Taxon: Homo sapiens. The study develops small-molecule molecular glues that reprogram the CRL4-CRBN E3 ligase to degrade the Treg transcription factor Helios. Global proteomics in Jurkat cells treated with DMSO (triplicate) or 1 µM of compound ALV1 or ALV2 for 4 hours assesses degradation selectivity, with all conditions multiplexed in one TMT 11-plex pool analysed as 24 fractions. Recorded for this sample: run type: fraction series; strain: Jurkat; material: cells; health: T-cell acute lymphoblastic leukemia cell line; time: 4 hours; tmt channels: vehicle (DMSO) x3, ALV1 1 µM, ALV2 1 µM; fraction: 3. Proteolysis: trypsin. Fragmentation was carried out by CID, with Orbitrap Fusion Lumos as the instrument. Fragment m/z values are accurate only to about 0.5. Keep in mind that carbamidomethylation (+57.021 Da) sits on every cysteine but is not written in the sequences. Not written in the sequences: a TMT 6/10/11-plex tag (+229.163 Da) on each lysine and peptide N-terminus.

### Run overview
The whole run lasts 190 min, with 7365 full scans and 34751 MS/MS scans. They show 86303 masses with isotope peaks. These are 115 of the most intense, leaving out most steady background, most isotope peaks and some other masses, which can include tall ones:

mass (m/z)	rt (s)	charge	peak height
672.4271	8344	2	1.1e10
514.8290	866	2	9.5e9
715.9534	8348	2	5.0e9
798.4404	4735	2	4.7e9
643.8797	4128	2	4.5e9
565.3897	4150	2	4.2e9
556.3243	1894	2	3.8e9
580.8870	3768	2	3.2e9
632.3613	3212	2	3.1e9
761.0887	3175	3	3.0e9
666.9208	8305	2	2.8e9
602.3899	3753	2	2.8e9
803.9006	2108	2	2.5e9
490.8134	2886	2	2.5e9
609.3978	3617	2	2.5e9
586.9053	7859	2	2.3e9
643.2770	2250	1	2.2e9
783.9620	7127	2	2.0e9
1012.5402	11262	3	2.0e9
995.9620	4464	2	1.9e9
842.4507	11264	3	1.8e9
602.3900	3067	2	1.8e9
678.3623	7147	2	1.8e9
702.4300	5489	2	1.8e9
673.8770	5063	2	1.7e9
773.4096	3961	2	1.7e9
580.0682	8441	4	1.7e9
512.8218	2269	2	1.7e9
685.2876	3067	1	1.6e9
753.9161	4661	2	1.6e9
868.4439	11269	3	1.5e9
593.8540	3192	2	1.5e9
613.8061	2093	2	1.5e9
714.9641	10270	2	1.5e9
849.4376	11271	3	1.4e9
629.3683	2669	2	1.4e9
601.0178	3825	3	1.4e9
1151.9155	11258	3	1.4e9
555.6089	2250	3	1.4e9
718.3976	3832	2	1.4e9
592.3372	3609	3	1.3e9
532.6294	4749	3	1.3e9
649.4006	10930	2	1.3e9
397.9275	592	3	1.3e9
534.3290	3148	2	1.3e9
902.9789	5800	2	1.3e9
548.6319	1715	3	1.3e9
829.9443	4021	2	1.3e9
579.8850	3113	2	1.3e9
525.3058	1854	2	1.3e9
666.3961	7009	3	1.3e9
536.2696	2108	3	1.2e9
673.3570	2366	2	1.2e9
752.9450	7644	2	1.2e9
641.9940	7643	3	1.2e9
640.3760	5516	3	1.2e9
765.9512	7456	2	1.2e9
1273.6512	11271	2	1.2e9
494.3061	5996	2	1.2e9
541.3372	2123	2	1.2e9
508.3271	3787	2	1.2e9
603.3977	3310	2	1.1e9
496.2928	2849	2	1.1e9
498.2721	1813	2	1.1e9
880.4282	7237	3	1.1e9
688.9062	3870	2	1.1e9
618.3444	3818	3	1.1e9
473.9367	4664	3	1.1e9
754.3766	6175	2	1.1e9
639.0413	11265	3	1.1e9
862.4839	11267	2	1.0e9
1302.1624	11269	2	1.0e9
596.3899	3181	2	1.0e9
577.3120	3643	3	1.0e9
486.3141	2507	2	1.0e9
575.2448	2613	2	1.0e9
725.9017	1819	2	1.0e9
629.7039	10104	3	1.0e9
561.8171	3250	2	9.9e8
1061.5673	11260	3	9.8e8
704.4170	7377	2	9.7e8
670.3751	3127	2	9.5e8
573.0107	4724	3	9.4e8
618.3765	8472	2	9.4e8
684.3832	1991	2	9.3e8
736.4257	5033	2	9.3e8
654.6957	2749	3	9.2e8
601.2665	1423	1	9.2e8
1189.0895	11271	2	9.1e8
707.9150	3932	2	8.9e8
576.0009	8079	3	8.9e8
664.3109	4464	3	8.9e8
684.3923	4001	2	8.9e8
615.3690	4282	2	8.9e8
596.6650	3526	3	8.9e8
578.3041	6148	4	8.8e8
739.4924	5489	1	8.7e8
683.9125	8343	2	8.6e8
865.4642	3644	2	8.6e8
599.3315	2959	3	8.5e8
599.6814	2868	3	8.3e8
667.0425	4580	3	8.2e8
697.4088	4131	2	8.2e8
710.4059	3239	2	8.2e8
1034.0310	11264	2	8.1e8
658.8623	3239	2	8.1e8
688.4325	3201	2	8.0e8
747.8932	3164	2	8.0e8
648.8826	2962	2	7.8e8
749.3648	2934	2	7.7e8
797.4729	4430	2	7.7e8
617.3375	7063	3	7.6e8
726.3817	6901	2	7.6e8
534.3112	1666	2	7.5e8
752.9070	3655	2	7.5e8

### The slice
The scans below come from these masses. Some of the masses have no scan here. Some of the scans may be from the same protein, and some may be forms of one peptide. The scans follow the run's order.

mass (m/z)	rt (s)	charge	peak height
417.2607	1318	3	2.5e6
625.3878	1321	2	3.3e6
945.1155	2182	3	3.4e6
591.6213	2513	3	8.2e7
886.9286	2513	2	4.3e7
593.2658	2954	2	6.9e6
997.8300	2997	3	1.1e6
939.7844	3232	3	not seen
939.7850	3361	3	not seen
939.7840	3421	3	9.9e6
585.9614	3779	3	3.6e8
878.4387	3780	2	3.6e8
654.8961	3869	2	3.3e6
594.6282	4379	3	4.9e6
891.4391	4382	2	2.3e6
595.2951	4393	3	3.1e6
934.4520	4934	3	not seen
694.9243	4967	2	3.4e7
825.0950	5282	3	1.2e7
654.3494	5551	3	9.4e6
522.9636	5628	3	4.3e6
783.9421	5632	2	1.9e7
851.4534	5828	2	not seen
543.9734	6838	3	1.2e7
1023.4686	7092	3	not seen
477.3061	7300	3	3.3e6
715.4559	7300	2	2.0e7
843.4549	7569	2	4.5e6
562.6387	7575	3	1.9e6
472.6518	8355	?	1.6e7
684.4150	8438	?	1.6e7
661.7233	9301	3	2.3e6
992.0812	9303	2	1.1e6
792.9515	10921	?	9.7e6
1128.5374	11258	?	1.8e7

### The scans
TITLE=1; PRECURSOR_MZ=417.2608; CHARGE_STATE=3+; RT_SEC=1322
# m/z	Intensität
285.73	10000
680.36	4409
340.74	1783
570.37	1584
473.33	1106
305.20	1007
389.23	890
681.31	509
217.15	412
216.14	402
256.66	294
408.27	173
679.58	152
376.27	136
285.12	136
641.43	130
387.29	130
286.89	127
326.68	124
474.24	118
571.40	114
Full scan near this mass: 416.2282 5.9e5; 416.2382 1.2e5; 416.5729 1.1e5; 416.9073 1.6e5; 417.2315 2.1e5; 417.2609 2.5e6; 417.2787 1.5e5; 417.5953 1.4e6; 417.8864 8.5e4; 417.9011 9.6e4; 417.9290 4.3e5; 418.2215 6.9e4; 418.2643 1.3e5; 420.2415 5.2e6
Plausible peptides:
1) GQPPAPPK (0.99)
Marked peaks:
256.66	b3++
285.73	y3++
305.20	b4++
340.74	b5++
389.23	b6++
473.33	y2
474.24	y2 isotope
570.37	y3
571.40	y3 isotope
641.43	y4
680.36	b5
681.31	b5 isotope

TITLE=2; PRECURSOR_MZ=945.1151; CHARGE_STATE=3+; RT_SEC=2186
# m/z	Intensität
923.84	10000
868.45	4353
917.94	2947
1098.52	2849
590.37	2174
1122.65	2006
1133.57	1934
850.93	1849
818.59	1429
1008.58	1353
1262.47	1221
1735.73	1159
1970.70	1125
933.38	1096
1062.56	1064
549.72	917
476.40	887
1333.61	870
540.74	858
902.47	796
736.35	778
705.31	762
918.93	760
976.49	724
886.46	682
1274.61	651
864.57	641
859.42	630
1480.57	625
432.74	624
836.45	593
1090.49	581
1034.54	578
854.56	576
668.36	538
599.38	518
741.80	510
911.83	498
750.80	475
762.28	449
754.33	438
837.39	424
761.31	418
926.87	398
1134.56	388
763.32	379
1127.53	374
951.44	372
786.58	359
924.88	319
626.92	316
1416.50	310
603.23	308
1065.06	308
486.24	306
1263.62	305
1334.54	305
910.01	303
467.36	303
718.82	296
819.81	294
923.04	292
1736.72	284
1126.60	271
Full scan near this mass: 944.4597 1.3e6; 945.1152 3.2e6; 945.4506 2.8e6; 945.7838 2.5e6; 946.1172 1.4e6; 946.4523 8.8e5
Plausible peptides:
1) LQQHQSM[Oxidation]PGTM[Oxidation]AEAEDLDGGTLSR (0.99)
Marked peaks:
432.74	b5++
476.40	y4 or b6++
540.74	b7-H2O++
549.72	b7++
590.37	y6
599.38	b3
626.92	b9++
705.31	y7
736.35	b4
750.80	b11++
786.58	b12++
818.59	y8
836.45	a5
850.93	b13++
859.42	y17-H2O++
864.57	b5
868.45	y17++
886.46	b14++
933.38	y9
951.44	b6
976.49	y19-H2O++
1008.58	b16++
1062.56	y10
1065.06	b17++
1098.52	b7
1122.65	b18++
1133.57	y11
1134.56	y11 isotope
1262.47	y12
1263.62	y12 isotope
1333.61	y13
1334.54	y13 isotope
1480.57	y14
1735.73	y17
1736.72	y17 isotope

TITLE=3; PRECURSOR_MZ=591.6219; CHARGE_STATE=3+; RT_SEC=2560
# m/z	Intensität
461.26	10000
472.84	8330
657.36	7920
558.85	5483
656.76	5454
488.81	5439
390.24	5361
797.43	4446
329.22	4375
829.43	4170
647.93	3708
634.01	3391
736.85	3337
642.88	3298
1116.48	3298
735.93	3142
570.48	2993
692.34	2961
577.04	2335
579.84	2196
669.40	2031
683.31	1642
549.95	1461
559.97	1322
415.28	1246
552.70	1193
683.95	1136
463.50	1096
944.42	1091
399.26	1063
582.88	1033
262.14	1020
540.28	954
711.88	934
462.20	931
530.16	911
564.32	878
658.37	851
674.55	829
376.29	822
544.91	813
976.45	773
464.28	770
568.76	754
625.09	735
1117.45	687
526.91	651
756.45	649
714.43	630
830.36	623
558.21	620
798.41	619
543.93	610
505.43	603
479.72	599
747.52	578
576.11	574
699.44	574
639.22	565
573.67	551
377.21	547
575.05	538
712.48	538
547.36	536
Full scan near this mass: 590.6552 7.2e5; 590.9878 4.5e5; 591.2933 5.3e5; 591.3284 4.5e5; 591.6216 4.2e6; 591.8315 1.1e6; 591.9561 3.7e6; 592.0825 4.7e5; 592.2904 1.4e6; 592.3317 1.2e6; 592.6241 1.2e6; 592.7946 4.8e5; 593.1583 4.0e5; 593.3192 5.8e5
Plausible peptides:
1) FYEQM[Oxidation]N[Deamidated]GPVAGASR (0.99)
Marked peaks:
262.14	y2
329.22	y7++
390.24	y4
399.26	b4++
415.28	y9++
461.26	y5
462.20	y5 isotope
472.84	b5++
479.72	y10-H2O++
488.81	y10++
540.28	b2
543.93	y11-H2O++
549.95	b7-H2O++
552.70	y11++
558.85	b7++
647.93	b9-H2O++
656.76	b9++
657.36	y7
658.37	y7 isotope
669.40	b3
683.31	b10-H2O++
692.34	b10++
711.88	b11-H2O++
714.43	y8
747.52	b12-H2O++
756.45	b12++
797.43	b4
798.41	b4 isotope
829.43	y9
830.36	y9 isotope
944.42	b5
976.45	y10
1116.48	b7
1117.45	b7 isotope

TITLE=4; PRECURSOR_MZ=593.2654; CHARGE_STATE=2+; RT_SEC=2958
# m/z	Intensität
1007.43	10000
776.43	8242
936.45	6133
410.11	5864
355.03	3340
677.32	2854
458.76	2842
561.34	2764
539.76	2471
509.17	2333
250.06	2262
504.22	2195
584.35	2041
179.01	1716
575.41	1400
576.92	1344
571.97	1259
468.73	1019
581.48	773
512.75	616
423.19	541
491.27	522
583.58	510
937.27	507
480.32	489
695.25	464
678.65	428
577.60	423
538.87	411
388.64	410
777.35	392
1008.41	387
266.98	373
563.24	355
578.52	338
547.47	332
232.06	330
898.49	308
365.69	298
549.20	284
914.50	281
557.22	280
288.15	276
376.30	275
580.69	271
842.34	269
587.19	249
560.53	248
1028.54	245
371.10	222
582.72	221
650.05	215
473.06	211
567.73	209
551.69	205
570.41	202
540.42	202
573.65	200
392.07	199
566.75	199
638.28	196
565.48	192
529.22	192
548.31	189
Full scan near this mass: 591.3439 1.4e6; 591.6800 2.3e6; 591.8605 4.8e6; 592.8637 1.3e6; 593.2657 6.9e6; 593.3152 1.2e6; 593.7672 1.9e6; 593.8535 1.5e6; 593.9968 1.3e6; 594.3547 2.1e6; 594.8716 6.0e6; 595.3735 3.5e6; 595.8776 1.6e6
Plausible peptides:
1) GGFGEVCAC (0.99)
Marked peaks:
179.01	y1
232.06	y2-H2O
250.06	y2
392.07	y3-H2O
410.11	y3
491.27	b3
509.17	y4
548.31	b4
584.35	precursor-H2O++
677.32	b5
695.25	y6
776.43	b6
777.35	b6 isotope
842.34	y7
936.45	b7
937.27	b7 isotope
1007.43	b8
1008.41	b8 isotope

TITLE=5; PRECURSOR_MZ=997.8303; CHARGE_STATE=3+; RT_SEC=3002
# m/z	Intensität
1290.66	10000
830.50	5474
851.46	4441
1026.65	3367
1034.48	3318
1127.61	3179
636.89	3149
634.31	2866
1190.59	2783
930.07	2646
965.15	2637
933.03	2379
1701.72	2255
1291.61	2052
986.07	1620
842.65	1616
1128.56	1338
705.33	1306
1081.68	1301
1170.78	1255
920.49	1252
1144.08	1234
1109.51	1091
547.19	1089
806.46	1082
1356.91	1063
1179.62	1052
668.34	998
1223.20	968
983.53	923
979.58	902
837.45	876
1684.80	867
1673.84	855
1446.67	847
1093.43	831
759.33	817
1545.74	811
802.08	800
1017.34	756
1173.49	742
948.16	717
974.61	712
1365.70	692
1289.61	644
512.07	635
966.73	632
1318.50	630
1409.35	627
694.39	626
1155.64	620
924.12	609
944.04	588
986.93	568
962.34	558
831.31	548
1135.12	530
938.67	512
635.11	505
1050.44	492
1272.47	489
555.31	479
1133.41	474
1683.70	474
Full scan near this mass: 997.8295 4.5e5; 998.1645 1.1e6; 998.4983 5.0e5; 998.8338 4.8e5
Plausible peptides:
1) TGNISGAPVTYPSAGAQGVNNTASGNNSR (0.99)
Marked peaks:
547.19	y5
634.31	y6
635.11	y6 isotope
694.39	b12++
705.33	y7
759.33	y16++ or b6
802.08	b15++
806.46	y8
830.50	b7
831.31	b7 isotope
837.45	b16++
842.65	y18-H2O++
851.46	y18++
920.49	y9
924.12	y19-H2O++
930.07	b18++
933.03	y19++
974.61	y20-H2O++
979.58	b19++
983.53	y20++
1026.65	b9
1034.48	y10
1081.68	y22++
1093.43	b21++
1127.61	b10
1128.56	b10 isotope
1133.41	y11
1135.12	b22-H2O++
1144.08	b22++
1170.78	b23-H2O++
1173.49	y12-NH3
1179.62	b23++
1190.59	y12
1223.20	b24++
1290.66	b11
1291.61	b11 isotope
1318.50	y13
1356.91	b27-H2O++
1365.70	b27++
1409.35	b28++
1446.67	y15
1545.74	b14
1673.84	b16
1683.70	y18-H2O
1684.80	y18-NH3
1701.72	y18

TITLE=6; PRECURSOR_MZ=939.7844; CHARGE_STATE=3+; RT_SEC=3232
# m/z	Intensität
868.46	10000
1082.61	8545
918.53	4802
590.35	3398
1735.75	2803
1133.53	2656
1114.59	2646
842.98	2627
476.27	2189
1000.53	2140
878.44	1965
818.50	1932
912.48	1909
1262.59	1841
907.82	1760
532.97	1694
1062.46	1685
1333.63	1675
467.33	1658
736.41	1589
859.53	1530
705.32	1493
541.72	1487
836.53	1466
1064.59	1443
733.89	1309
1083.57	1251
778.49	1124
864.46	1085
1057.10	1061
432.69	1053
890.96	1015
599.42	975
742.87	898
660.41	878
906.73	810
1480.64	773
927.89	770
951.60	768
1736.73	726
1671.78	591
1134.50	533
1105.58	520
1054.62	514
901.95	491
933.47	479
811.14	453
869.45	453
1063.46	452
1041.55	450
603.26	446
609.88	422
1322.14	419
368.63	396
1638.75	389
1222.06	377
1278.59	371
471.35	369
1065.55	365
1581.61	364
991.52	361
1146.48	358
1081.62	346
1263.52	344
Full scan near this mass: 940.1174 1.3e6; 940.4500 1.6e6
Against scan 2, the neutral mass is about 15.99 Da lighter. Shared peaks include that scan's y8, y10, y11, y12, y13, y14, y17 and y17++. Moved by the same mass, divided by the ion's charge: scan 2's b7 to 1082.61, b7++ to 541.72, b11++ to 742.87, b12++ to 778.49, b13++ to 842.98.
Plausible peptides:
1) LQQHQSMPGTM[Oxidation]AEAEDLDGGTLSR (0.99)
Marked peaks:
368.63	b4++
432.69	b5++
467.33	y9++ or b6-H2O++
471.35	b2
476.27	y4
541.72	b7++
590.35	y6
599.42	b3
705.32	y7
736.41	b4
742.87	b11++
778.49	b12++
818.50	y8
836.53	a5
842.98	b13++
859.53	y17-H2O++
864.46	b5
868.46	y17++
878.44	b14++
951.60	b6
991.52	b16-H2O++
1000.53	b16++
1041.55	y20++
1054.62	a7
1057.10	b17++
1062.46	y10
1063.46	y10 isotope
1064.59	b7-H2O
1082.61	b7
1083.57	b7 isotope
1105.58	b18-H2O++
1114.59	b18++
1133.53	y11
1134.50	y11 isotope
1222.06	b21++
1262.59	y12
1263.52	y12 isotope
1278.59	b22++
1322.14	b23++
1333.63	y13
1480.64	y14
1581.61	y15
1638.75	y16
1735.75	y17
1736.73	y17 isotope

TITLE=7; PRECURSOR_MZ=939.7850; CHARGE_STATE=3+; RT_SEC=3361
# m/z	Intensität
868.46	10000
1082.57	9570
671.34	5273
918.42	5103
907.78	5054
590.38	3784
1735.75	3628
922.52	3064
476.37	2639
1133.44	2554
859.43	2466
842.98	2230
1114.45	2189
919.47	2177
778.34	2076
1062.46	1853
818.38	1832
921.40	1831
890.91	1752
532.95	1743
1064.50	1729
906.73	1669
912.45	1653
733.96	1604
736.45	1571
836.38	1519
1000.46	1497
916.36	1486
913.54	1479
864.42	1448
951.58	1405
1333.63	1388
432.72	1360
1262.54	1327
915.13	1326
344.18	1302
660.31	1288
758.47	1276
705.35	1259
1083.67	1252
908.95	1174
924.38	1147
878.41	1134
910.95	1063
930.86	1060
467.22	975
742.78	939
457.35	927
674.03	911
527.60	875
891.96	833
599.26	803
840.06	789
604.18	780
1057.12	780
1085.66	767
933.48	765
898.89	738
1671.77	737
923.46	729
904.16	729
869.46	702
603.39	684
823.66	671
The same precursor as scan 6, but 2 min later. Recurring here: scan 6's y7, y8, y10, y11, y12, y13, y17 and y17++.
Plausible peptides:
1) LQQHQSMPGTM[Oxidation]AEAEDLDGGTLSR (0.99)
Marked peaks:
432.72	b5++
467.22	y9++ or b6-H2O++
476.37	b6++ or y4
590.38	y6
599.26	b3
705.35	y7
736.45	b4
742.78	b11++
778.34	b12++
818.38	y8
842.98	b13++
859.43	y17-H2O++
864.42	b5
868.46	y17++
878.41	b14++
916.36	y9-NH3
951.58	b6
1000.46	b16++
1057.12	b17++
1062.46	y10
1064.50	b7-H2O
1082.57	b7
1083.67	b7 isotope
1114.45	b18++
1133.44	y11
1262.54	y12
1333.63	y13
1735.75	y17

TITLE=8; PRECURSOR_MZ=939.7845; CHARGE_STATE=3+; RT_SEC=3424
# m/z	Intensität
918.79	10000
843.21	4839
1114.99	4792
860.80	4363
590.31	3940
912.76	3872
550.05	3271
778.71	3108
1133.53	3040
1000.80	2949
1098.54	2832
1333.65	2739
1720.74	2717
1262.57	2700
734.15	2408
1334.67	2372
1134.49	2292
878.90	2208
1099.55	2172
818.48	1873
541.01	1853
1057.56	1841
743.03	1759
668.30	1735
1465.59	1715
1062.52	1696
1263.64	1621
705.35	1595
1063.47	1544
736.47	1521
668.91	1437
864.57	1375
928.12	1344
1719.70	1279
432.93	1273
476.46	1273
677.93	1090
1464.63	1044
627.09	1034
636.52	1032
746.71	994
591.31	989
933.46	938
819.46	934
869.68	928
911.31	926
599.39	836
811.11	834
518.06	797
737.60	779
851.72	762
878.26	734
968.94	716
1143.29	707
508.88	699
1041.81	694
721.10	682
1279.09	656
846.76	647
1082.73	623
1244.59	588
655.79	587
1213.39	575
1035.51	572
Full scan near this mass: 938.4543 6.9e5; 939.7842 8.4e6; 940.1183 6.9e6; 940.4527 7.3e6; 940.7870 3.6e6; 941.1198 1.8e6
The same precursor as scan 6, but 3 min later. A modification may sit on another residue here, which would move the fragments between the two sites. Recurring here: that scan's y6, y7, y8, y10, y11, y12, y13 and y20++.
Plausible peptides:
1) LQQHQSM[Oxidation]PGTMAEAEDLDGGTLSR (0.99)
Marked peaks:
432.93	b5++
476.46	b6++ or y4
550.05	b7++
590.31	y6
591.31	y6 isotope
599.39	b3
627.09	b9++
705.35	y7
736.47	b4
737.60	b4 isotope
743.03	b11++
778.71	b12++
818.48	y8
819.46	y8 isotope
843.21	b13++
860.80	y17++
864.57	b5
878.90	b14++
933.46	y9
1000.80	b16++
1041.81	y20++
1062.52	y10
1098.54	b7
1099.55	b7 isotope
1114.99	b18++
1133.53	y11
1134.49	y11 isotope
1143.29	b19++
1244.59	y12-H2O
1262.57	y12
1263.64	y12 isotope
1279.09	b22++
1333.65	y13
1334.67	y13 isotope
1464.63	y14
1719.70	y17

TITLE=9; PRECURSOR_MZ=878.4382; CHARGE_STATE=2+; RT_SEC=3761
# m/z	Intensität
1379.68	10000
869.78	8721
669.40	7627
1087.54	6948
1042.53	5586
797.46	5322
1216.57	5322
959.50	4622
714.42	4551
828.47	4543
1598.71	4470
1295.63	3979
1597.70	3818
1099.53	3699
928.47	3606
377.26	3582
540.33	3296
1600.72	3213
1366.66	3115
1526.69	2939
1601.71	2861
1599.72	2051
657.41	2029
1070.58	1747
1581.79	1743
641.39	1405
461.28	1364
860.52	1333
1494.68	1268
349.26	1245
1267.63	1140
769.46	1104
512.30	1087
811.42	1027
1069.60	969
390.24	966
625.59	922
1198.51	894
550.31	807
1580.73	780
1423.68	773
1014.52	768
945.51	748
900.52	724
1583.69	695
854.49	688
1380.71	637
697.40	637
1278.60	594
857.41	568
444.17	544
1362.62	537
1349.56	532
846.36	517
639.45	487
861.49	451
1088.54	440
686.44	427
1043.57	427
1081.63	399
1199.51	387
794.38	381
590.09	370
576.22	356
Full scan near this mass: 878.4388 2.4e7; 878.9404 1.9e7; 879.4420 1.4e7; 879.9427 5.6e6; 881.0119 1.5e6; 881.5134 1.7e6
Compared with scan 3, the neutral mass is about 16.98 Da lighter. Shared peaks include scan 3's b2, b3, b4, y4, y5, y7 and y8. Shifted by that mass: that scan's b7 to 1099.53, y10 to 959.50.
Plausible peptides:
1) FYEQMNGPVAGASR (0.99)
Marked peaks:
349.26	a1
377.26	b1
390.24	y4
444.17	y5-NH3
461.28	y5
512.30	a2
540.33	b2
639.45	y7-H2O
641.39	a3
657.41	y7
669.40	b3
697.40	y8-NH3
714.42	y8
769.46	a4
797.46	b4
811.42	y9-NH3
828.47	y9
869.78	precursor-H2O++
900.52	a5
928.47	b5
959.50	y10
1014.52	a6
1042.53	b6
1043.57	b6 isotope
1069.60	y11-H2O
1070.58	y11-NH3
1081.63	b7-H2O
1087.54	y11
1088.54	y11 isotope
1099.53	b7
1198.51	y12-H2O
1216.57	y12
1267.63	a9
1278.60	b9-NH3
1295.63	b9
1349.56	b10-NH3
1362.62	y13-NH3
1366.66	b10
1379.68	y13
1380.71	y13 isotope
1423.68	b11
1494.68	b12
1581.79	b13

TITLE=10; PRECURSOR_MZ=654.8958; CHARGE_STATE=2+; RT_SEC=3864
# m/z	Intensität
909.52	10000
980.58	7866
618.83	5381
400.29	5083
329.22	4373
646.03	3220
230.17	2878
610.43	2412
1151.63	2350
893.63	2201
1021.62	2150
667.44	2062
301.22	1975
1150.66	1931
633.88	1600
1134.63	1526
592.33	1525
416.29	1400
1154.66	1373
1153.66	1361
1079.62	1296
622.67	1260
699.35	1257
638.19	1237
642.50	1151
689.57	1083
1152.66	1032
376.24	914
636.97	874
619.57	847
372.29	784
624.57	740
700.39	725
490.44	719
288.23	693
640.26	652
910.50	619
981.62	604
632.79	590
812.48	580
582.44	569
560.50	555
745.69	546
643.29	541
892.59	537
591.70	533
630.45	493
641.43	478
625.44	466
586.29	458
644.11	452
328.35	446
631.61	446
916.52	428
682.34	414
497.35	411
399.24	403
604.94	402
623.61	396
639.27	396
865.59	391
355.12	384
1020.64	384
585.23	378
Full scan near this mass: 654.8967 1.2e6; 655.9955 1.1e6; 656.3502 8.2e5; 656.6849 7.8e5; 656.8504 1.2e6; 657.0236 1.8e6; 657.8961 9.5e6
Plausible peptides:
1) VAPLGPEQLR (0.99)
Marked peaks:
288.23	y2
301.22	a1
329.22	b1
372.29	a2
399.24	y3-NH3
400.29	b2
416.29	y3
497.35	b3
582.44	a4
592.33	b4-H2O
610.43	b4
642.50	y5
646.03	precursor-H2O++
667.44	b5
682.34	y6-NH3
699.35	y6
700.39	y6 isotope
812.48	y7
865.59	a7
892.59	y8-NH3
893.63	b7
909.52	y8
910.50	y8 isotope
980.58	y9
981.62	y9 isotope
1021.62	b8
1134.63	b9

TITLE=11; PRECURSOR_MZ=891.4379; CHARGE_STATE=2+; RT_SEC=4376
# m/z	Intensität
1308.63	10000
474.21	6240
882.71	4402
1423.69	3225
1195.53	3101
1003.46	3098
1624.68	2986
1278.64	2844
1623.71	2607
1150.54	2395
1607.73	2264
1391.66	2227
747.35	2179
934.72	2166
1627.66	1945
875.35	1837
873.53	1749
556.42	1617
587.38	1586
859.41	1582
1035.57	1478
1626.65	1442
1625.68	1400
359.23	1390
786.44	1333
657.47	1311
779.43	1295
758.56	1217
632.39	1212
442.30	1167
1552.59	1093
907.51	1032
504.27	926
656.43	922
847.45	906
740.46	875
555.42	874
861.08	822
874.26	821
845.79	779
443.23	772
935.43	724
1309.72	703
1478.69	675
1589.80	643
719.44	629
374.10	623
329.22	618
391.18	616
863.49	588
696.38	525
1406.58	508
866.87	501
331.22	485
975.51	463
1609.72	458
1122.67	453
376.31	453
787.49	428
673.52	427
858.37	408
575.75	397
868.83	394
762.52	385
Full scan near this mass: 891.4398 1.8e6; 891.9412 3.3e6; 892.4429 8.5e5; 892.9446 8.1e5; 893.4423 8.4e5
Plausible peptides:
1) EDLCQQFQLSER (0.99)
Marked peaks:
331.22	a1
359.23	b1
374.10	y3-NH3
391.18	y3
474.21	b2
504.27	y4
587.38	b3
632.39	y5
719.44	a4
747.35	b4
762.52	y6-NH3
779.43	y6
847.45	a5
858.37	b5-NH3
875.35	b5
882.71	precursor-H2O++
907.51	y7
975.51	a6
1003.46	b6
1035.57	y8
1150.54	b7
1195.53	y9
1278.64	b8
1308.63	y10
1309.72	y10 isotope
1391.66	b9
1406.58	y11-NH3
1423.69	y11
1478.69	b10
1589.80	b11-H2O
1607.73	b11

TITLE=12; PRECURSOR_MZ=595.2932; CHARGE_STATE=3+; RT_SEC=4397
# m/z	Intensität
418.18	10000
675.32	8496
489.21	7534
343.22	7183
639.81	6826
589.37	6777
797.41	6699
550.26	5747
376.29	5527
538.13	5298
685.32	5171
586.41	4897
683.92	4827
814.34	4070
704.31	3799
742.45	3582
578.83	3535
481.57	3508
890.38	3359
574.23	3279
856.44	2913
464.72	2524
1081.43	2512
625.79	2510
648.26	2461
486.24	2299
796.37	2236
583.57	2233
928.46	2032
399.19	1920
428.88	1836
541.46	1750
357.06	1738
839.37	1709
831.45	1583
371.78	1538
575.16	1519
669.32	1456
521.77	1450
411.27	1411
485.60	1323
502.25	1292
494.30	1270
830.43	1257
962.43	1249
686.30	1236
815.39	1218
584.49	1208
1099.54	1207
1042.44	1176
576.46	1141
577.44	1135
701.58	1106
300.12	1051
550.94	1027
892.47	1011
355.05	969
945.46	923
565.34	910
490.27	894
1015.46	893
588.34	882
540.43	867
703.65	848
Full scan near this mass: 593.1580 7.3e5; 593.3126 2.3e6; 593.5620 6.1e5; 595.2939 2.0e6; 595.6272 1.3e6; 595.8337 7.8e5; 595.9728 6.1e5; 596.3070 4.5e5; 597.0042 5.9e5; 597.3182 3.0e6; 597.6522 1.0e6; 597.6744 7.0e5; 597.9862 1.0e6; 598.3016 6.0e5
Against scan 9, the neutral mass is about 28.00 Da heavier. Shared peaks include scan 9's b2, b3, b4, b5, b6 and b7. Moved by the same mass: that scan's y4 to 418.18, y5 to 489.21, y7 to 685.32, y8 to 742.45, y9 to 856.44.
Plausible peptides:
1) FYEQMNGPVAGAS[Formyl]R (0.85)
2) another sequence or form (0.15)
Marked peaks:
343.22	y7++
371.78	y8++
418.18	y4
428.88	y9++
489.21	y5
490.27	y5 isotope
494.30	y10++
540.43	b2
541.46	b7-H2O++
550.26	b7++
588.34	y6
589.37	precursor-H2O+++
648.26	b9++
669.32	b3
683.92	b10++
685.32	y7
686.30	y7 isotope
704.31	y13++
742.45	y8
796.37	b13-H2O++
797.41	b4
839.37	y9-NH3
856.44	y9
928.46	b5
1042.44	b6
1099.54	b7

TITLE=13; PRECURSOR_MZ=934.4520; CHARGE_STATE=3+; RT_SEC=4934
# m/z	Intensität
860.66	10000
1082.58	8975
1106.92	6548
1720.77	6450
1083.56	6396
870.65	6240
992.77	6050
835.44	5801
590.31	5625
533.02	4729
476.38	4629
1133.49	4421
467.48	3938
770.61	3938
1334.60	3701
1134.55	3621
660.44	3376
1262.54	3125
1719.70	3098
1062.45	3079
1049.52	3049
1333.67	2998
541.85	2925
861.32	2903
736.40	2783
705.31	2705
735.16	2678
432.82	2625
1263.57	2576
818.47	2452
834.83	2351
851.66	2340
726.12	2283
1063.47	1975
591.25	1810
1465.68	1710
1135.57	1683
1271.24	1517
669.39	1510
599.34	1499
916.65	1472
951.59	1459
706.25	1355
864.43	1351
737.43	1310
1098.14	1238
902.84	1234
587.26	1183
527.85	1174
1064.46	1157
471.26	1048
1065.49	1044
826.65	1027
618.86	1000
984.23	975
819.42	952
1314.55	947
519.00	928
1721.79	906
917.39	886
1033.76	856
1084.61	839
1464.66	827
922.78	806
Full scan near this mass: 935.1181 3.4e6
Against scan 6, the neutral mass is about 16.00 Da lighter. Shared peaks include that scan's b7++, y6, y7, y8, y10, y11, y12 and y13. Shifted by that mass, divided by the ion's charge: that scan's b12++ to 770.61, b13++ to 834.83, b14++ to 870.65, b16++ to 992.77, b18++ to 1106.92.
Plausible peptides:
1) LQQHQSMPGTMAEAEDLDGGTLSR (0.99)
Marked peaks:
432.82	b5++
471.26	b2
476.38	y4 or b6++
541.85	b7++
590.31	y6
591.25	y6 isotope
599.34	b3
618.86	b9++
669.39	b10++
705.31	y7
706.25	y7 isotope
735.16	y21+++ or b11++
736.40	b4
737.43	b4 isotope
770.61	b12++
818.47	y8
819.42	y8 isotope
834.83	b13++
860.66	y17++
864.43	b5
870.65	b14++
917.39	y18-NH3++ or y18-H2O++
951.59	b6
992.77	b16++
1033.76	y20++
1062.45	y10
1063.47	y10 isotope
1082.58	b7
1083.56	b7 isotope
1106.92	b18++
1133.49	y11
1134.55	y11 isotope
1262.54	y12
1263.57	y12 isotope
1314.55	b23++
1333.67	y13
1464.66	y14
1719.70	y17

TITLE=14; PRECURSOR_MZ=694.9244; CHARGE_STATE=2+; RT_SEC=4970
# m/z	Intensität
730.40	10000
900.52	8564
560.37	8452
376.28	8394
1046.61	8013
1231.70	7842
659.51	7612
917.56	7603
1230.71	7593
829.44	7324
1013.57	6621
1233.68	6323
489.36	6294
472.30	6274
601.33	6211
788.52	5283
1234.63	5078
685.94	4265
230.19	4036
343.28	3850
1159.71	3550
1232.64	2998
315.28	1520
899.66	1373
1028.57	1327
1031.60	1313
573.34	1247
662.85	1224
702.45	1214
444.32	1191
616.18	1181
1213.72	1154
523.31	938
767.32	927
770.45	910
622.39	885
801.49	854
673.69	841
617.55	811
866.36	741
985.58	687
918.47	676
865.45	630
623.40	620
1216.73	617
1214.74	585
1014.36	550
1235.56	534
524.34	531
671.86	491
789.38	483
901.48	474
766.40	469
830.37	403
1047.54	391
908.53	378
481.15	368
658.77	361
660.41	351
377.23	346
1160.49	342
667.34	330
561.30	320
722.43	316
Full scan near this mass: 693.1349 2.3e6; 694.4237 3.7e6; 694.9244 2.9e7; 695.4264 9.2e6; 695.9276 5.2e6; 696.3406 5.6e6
Plausible peptides:
1) LEEEVALK (0.99)
Marked peaks:
315.28	a1
343.28	b1
376.28	y1
377.23	y1 isotope
444.32	a2
472.30	b2
489.36	y2
560.37	y3
561.30	y3 isotope
573.34	a3
601.33	b3
659.51	y4
660.41	y4 isotope
685.94	precursor-H2O++
702.45	a4
730.40	b4
770.45	y5-H2O
788.52	y5
789.38	y5 isotope
801.49	a5
829.44	b5
830.37	b5 isotope
900.52	b6
901.48	b6 isotope
917.56	y6
918.47	y6 isotope
985.58	a7
1013.57	b7
1028.57	y7-H2O
1046.61	y7
1047.54	y7 isotope

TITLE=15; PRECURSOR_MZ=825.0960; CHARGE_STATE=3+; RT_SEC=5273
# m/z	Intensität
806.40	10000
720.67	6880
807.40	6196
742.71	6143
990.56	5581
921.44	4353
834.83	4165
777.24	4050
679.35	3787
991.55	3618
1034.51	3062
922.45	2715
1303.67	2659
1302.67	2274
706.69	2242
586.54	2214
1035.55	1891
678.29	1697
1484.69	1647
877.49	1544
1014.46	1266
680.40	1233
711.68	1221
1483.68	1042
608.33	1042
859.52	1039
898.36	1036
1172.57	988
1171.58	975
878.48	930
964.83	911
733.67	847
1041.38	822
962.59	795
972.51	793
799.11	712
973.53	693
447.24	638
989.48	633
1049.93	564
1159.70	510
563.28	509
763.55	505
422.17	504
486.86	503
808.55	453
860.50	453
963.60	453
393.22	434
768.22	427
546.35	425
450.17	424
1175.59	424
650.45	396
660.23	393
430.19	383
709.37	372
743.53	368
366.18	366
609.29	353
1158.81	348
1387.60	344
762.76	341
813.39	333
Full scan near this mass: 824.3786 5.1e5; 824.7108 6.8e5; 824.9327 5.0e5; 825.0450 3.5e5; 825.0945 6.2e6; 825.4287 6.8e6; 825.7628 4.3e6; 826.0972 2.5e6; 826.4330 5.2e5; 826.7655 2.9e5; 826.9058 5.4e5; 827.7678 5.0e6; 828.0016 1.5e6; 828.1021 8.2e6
Plausible peptides:
1) YSQAPTLPSGAHLDPYVAGSGR (0.99)
Marked peaks:
393.22	b1
430.19	y5-NH3
447.24	y5
546.35	y6
586.54	y11++
608.33	b3
609.29	b3 isotope
650.45	y13++
679.35	b4
680.40	b4 isotope
709.37	y7
711.68	b12-H2O++ or b12-NH3++
720.67	b12++
742.71	y15++
777.24	b13++
799.11	y16++
806.40	y8
807.40	y8 isotope
834.83	b14++
859.52	b6-H2O
877.49	b6
878.48	b6 isotope
898.36	y18++
921.44	y9
922.45	y9 isotope
962.59	a7
964.83	b16++
972.51	b7-H2O
990.56	b7
991.55	b7 isotope
1014.46	b17++
1034.51	y10
1035.55	y10 isotope
1171.58	y11
1302.67	b11
1483.68	y15

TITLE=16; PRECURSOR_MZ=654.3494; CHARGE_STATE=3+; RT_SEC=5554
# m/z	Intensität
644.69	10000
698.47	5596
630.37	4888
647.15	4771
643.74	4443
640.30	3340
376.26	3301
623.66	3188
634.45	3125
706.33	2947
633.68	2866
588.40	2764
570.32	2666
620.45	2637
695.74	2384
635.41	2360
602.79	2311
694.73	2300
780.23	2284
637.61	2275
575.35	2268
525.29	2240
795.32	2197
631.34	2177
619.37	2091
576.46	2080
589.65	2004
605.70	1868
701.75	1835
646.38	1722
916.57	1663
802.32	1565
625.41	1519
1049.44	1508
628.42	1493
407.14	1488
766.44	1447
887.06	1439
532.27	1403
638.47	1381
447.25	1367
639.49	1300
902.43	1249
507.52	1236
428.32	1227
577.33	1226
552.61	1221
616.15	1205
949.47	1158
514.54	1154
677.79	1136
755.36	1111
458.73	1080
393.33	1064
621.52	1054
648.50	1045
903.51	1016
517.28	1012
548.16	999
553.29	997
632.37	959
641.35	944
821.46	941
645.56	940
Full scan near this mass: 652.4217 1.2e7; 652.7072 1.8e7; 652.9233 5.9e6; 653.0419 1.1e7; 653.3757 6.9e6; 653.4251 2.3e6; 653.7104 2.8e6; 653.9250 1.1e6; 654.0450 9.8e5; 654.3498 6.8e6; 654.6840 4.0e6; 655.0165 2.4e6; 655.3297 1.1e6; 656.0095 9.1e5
Plausible peptides: none found

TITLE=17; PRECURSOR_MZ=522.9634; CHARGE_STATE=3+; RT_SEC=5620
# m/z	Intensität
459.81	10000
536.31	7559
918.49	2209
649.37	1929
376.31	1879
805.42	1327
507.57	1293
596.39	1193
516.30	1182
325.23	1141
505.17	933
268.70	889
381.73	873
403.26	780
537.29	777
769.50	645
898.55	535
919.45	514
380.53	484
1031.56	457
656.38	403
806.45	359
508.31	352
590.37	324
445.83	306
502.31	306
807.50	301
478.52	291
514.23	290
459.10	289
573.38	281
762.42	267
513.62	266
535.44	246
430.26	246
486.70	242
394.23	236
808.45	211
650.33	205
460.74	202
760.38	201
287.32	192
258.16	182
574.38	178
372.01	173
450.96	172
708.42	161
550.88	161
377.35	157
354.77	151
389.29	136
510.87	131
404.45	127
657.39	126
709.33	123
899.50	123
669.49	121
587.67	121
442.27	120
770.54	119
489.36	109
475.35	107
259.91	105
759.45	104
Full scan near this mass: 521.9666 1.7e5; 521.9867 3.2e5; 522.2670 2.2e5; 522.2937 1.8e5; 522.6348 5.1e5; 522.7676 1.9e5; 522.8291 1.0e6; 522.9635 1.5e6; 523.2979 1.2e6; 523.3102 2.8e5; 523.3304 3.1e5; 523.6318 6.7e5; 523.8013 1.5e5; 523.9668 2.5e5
Plausible peptides:
1) SLCSQLLCK (0.99)
Marked peaks:
268.70	y2++
325.23	y3++
376.31	y1
377.35	y1 isotope
381.73	y4++
394.23	b5-H2O++
403.26	b5++
430.26	b2
445.83	y5++
459.81	b6++
507.57	b7-H2O++
516.30	b7++
536.31	y2
537.29	y2 isotope
590.37	b3
596.39	b8++
649.37	y3
650.33	y3 isotope
762.42	y4
805.42	b5
806.45	b5 isotope
918.49	b6
919.45	b6 isotope
1031.56	b7

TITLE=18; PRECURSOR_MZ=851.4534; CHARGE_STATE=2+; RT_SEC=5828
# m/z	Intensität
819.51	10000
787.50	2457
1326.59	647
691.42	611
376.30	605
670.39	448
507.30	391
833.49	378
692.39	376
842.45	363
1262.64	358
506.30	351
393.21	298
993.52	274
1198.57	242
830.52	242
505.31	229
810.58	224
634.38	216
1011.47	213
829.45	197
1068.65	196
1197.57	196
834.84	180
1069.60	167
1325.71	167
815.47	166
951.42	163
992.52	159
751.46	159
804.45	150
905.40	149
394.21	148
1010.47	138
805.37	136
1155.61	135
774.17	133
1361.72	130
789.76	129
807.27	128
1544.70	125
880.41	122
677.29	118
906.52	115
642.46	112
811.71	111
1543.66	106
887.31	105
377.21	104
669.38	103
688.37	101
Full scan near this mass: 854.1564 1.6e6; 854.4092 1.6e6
Plausible peptides:
1) M[Oxidation]GIGM[Oxidation]AEFLDK (0.90)
Marked peaks:
376.30	y1
842.45	precursor-H2O++
1326.59	b10

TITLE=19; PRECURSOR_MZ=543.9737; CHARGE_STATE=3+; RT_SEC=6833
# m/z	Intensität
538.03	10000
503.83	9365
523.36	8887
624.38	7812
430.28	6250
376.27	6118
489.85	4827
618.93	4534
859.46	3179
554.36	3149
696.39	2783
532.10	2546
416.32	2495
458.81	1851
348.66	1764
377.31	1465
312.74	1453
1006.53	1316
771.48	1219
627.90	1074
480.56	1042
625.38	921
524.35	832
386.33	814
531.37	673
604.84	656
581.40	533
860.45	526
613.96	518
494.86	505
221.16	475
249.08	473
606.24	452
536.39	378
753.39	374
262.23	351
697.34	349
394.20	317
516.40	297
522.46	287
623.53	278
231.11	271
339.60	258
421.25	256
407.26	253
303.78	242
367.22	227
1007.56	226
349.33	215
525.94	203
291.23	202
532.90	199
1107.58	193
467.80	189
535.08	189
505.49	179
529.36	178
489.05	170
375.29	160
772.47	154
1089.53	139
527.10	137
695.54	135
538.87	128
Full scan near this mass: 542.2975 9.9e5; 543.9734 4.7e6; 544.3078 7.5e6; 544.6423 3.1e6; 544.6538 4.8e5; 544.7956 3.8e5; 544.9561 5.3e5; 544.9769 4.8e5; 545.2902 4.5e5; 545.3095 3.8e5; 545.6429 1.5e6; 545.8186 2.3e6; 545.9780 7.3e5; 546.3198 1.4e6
Plausible peptides:
1) HLTDYFTFK (0.99)
Marked peaks:
262.23	y2++
291.23	b3++
312.74	y3++
348.66	b4++
367.22	b1
376.27	y1
377.31	y1 isotope
386.33	y4++
421.25	b5-H2O++
430.28	b5++
458.81	y5-H2O++
494.86	b6-H2O++
503.83	b6++
516.40	y6-H2O++
523.36	y2
524.35	y2 isotope
538.03	precursor-H2O+++
554.36	b7++
581.40	b3
618.93	b8-H2O++
623.53	y8-H2O++
624.38	y3
625.38	y3 isotope
627.90	b8++
696.39	b4
697.34	b4 isotope
771.48	y4
772.47	y4 isotope
859.46	b5
860.45	b5 isotope
1006.53	b6
1007.56	b6 isotope
1107.58	b7

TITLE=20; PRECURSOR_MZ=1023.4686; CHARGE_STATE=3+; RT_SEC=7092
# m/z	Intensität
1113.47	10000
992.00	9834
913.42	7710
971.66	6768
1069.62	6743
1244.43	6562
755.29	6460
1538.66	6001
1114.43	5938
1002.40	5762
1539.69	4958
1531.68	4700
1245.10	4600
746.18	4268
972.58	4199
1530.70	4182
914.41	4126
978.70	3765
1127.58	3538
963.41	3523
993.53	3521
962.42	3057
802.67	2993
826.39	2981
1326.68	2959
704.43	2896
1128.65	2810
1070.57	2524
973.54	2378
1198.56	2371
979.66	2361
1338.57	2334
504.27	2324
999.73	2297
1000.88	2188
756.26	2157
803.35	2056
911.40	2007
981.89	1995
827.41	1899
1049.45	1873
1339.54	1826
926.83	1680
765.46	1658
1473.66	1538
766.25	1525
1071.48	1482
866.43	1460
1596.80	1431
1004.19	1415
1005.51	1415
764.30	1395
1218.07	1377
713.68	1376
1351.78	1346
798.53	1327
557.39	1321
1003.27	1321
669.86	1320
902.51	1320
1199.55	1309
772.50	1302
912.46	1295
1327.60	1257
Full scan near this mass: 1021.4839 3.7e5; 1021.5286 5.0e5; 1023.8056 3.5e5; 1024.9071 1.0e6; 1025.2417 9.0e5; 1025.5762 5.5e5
Plausible peptides:
1) CNPYM[Oxidation]DSPQSIGFQATISAPHMHAY (0.99)
Marked peaks:
504.27	b2
557.39	b7++
755.29	y6
756.26	y6 isotope
764.30	b4
798.53	b12++
826.39	y7
827.41	y7 isotope
911.40	b5
912.46	b5 isotope
913.42	y8
914.41	y8 isotope
962.42	b15-H2O++
963.41	b24+++
971.66	b15++
978.70	y18++
1069.62	b17-H2O++
1113.47	b7
1114.43	b7 isotope
1127.58	y10
1128.65	y10 isotope
1198.56	y11
1199.55	y11 isotope
1326.68	y12
1327.60	y12 isotope
1338.57	b9
1339.54	b9 isotope
1473.66	y13
1530.70	y14
1531.68	y14 isotope
1538.66	b11
1539.69	b11 isotope

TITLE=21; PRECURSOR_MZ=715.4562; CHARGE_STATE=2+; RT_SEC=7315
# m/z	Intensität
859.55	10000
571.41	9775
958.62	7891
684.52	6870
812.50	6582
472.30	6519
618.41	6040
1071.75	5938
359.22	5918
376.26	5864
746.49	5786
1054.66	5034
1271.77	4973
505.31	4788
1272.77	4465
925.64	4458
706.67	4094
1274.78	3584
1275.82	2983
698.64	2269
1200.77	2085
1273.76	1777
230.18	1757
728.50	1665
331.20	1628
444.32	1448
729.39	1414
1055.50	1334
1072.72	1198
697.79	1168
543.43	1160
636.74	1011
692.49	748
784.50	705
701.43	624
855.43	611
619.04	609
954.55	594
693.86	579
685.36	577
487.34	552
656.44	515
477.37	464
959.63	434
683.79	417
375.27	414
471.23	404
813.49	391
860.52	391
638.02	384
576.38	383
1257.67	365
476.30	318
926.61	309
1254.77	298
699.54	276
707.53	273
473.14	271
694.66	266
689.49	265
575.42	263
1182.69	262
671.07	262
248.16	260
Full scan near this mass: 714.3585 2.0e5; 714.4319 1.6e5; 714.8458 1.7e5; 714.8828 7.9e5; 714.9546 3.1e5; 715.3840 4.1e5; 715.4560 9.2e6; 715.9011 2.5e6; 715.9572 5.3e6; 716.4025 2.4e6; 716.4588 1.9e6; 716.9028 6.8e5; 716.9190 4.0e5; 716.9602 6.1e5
Plausible peptides:
1) EIVLQLEK (0.99)
Marked peaks:
331.20	a1
359.22	b1
376.26	y1
444.32	a2
472.30	b2
473.14	b2 isotope
487.34	y2-H2O
505.31	y2
543.43	a3
571.41	b3
618.41	y3
656.44	a4
684.52	b4
685.36	b4 isotope
706.67	precursor-H2O++
728.50	y4-H2O
746.49	y4
784.50	a5
812.50	b5
813.49	b5 isotope
859.55	y5
860.52	y5 isotope
925.64	b6
926.61	b6 isotope
958.62	y6
959.63	y6 isotope
1054.66	b7
1055.50	b7 isotope
1071.75	y7
1072.72	y7 isotope

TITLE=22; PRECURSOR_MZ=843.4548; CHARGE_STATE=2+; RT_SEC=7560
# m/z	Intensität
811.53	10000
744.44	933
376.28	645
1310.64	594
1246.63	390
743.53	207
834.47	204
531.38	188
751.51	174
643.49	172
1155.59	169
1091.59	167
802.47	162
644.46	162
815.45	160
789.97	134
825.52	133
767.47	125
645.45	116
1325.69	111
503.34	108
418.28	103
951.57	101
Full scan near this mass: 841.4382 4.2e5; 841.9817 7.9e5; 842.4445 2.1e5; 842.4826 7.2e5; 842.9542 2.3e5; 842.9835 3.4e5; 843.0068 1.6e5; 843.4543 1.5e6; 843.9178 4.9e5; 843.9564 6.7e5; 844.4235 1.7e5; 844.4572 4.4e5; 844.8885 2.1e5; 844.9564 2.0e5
Plausible peptides:
1) MGIGM[Oxidation]AEFLDK (0.90)
Marked peaks:
376.28	y1
418.28	b2
503.34	a3
531.38	b3
751.51	y4
834.47	precursor-H2O++
1310.64	b10

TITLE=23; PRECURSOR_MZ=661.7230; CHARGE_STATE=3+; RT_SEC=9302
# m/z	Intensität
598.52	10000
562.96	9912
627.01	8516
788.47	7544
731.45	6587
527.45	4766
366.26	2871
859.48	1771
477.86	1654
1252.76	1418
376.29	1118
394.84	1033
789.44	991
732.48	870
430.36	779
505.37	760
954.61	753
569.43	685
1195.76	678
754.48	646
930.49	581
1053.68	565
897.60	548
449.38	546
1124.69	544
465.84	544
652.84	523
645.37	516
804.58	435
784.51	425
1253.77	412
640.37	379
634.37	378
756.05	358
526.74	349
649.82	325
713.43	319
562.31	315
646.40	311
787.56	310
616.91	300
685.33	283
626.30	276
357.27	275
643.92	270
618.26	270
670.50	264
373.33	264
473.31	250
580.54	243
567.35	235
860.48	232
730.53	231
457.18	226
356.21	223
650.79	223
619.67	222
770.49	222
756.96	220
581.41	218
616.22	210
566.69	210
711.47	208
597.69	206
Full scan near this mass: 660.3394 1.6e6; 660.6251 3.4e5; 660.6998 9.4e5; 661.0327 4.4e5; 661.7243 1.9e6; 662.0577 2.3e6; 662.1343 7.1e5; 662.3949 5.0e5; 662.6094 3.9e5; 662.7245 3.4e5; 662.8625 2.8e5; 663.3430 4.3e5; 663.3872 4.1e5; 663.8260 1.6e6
Plausible peptides:
1) DLLVNIGVAAGPEEK (0.99)
Marked peaks:
366.26	y4++
376.29	y1
394.84	y5++
465.84	y7++
477.86	b7++
505.37	y2
527.45	b8++
562.96	b9++
598.52	b10++
627.01	b11++
634.37	y3
670.50	b4
713.43	y4-H2O
731.45	y4
732.48	y4 isotope
770.49	y5-H2O
784.51	b5
788.47	y5
789.44	y5 isotope
804.58	b14++
859.48	y6
860.48	y6 isotope
897.60	b6
930.49	y7
954.61	b7
1053.68	b8
1124.69	b9
1195.76	b10
1252.76	b11
1253.77	b11 isotope

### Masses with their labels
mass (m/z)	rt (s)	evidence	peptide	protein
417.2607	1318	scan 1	GQPPAPPK	GRK6
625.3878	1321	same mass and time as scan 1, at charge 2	GQPPAPPK	GRK6
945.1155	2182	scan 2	LQQHQSM[Oxidation]PGTM[Oxidation]AEAEDLDGGTLSR	EXOC1
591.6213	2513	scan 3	FYEQM[Oxidation]N[Deamidated]GPVAGASR	EEF1D
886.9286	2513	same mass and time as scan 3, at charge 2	FYEQM[Oxidation]N[Deamidated]GPVAGASR	EEF1D
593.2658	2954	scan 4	GGFGEVCAC	GRK6 (or a close relative)
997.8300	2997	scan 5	TGNISGAPVTYPSAGAQGVNNTASGNNSR	DDX42
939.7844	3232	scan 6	LQQHQSMPGTM[Oxidation]AEAEDLDGGTLSR	EXOC1
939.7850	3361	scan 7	LQQHQSMPGTM[Oxidation]AEAEDLDGGTLSR	EXOC1
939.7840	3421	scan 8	LQQHQSM[Oxidation]PGTMAEAEDLDGGTLSR	EXOC1
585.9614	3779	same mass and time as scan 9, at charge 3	FYEQMNGPVAGASR	EEF1D
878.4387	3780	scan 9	FYEQMNGPVAGASR	EEF1D
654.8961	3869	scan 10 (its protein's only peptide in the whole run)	VAPLGPEQLR	ZNF839 (rests on one peptide)
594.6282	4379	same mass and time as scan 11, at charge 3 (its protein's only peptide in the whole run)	EDLCQQFQLSER	SMARCAL1 (rests on one peptide)
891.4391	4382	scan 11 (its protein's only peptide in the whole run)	EDLCQQFQLSER	SMARCAL1 (rests on one peptide)
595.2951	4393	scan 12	FYEQMNGPVAGAS[Formyl]R	EEF1D
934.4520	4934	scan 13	LQQHQSMPGTMAEAEDLDGGTLSR	EXOC1
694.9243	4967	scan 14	LEEEVALK	PPP3CC
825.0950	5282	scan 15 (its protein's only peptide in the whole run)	YSQAPTLPSGAHLDPYVAGSGR	PPFIA3 (rests on one peptide)
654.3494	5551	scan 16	not assigned	-
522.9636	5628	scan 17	SLCSQLLCK	GRK6
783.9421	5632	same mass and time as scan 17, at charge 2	SLCSQLLCK	GRK6
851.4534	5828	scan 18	M[Oxidation]GIGM[Oxidation]AEFLDK	FDFT1
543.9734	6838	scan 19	HLTDYFTFK	PPP3CC
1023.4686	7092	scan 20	CNPYM[Oxidation]DSPQSIGFQATISAPHMHAY	PCMT1
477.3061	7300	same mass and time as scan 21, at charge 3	EIVLQLEK	CENPH
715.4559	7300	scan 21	EIVLQLEK	CENPH
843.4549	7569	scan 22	MGIGM[Oxidation]AEFLDK	FDFT1
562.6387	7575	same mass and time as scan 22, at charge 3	MGIGM[Oxidation]AEFLDK	FDFT1
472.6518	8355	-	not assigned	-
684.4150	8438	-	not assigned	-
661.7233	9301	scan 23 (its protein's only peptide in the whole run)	DLLVNIGVAAGPEEK	SPATA13 (rests on one peptide)
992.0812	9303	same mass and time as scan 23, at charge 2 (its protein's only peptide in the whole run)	DLLVNIGVAAGPEEK	SPATA13 (rests on one peptide)
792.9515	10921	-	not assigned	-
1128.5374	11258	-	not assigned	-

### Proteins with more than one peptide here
- Scans 1, 4 and 17: 3 peptides of G protein-coupled receptor kinase 6 (GRK6, P43250). These scans cover residues 195-203, 418-426 and 541-548 of its 576 residues. 1 of the peptides could also come from a close relative.
- Scans 14 and 19: 2 peptides of Serine/threonine-protein phosphatase 2B catalytic subunit gamma isoform (PPP3CC, P48454). These scans cover residues 52-59 and 151-159 of its 512 residues.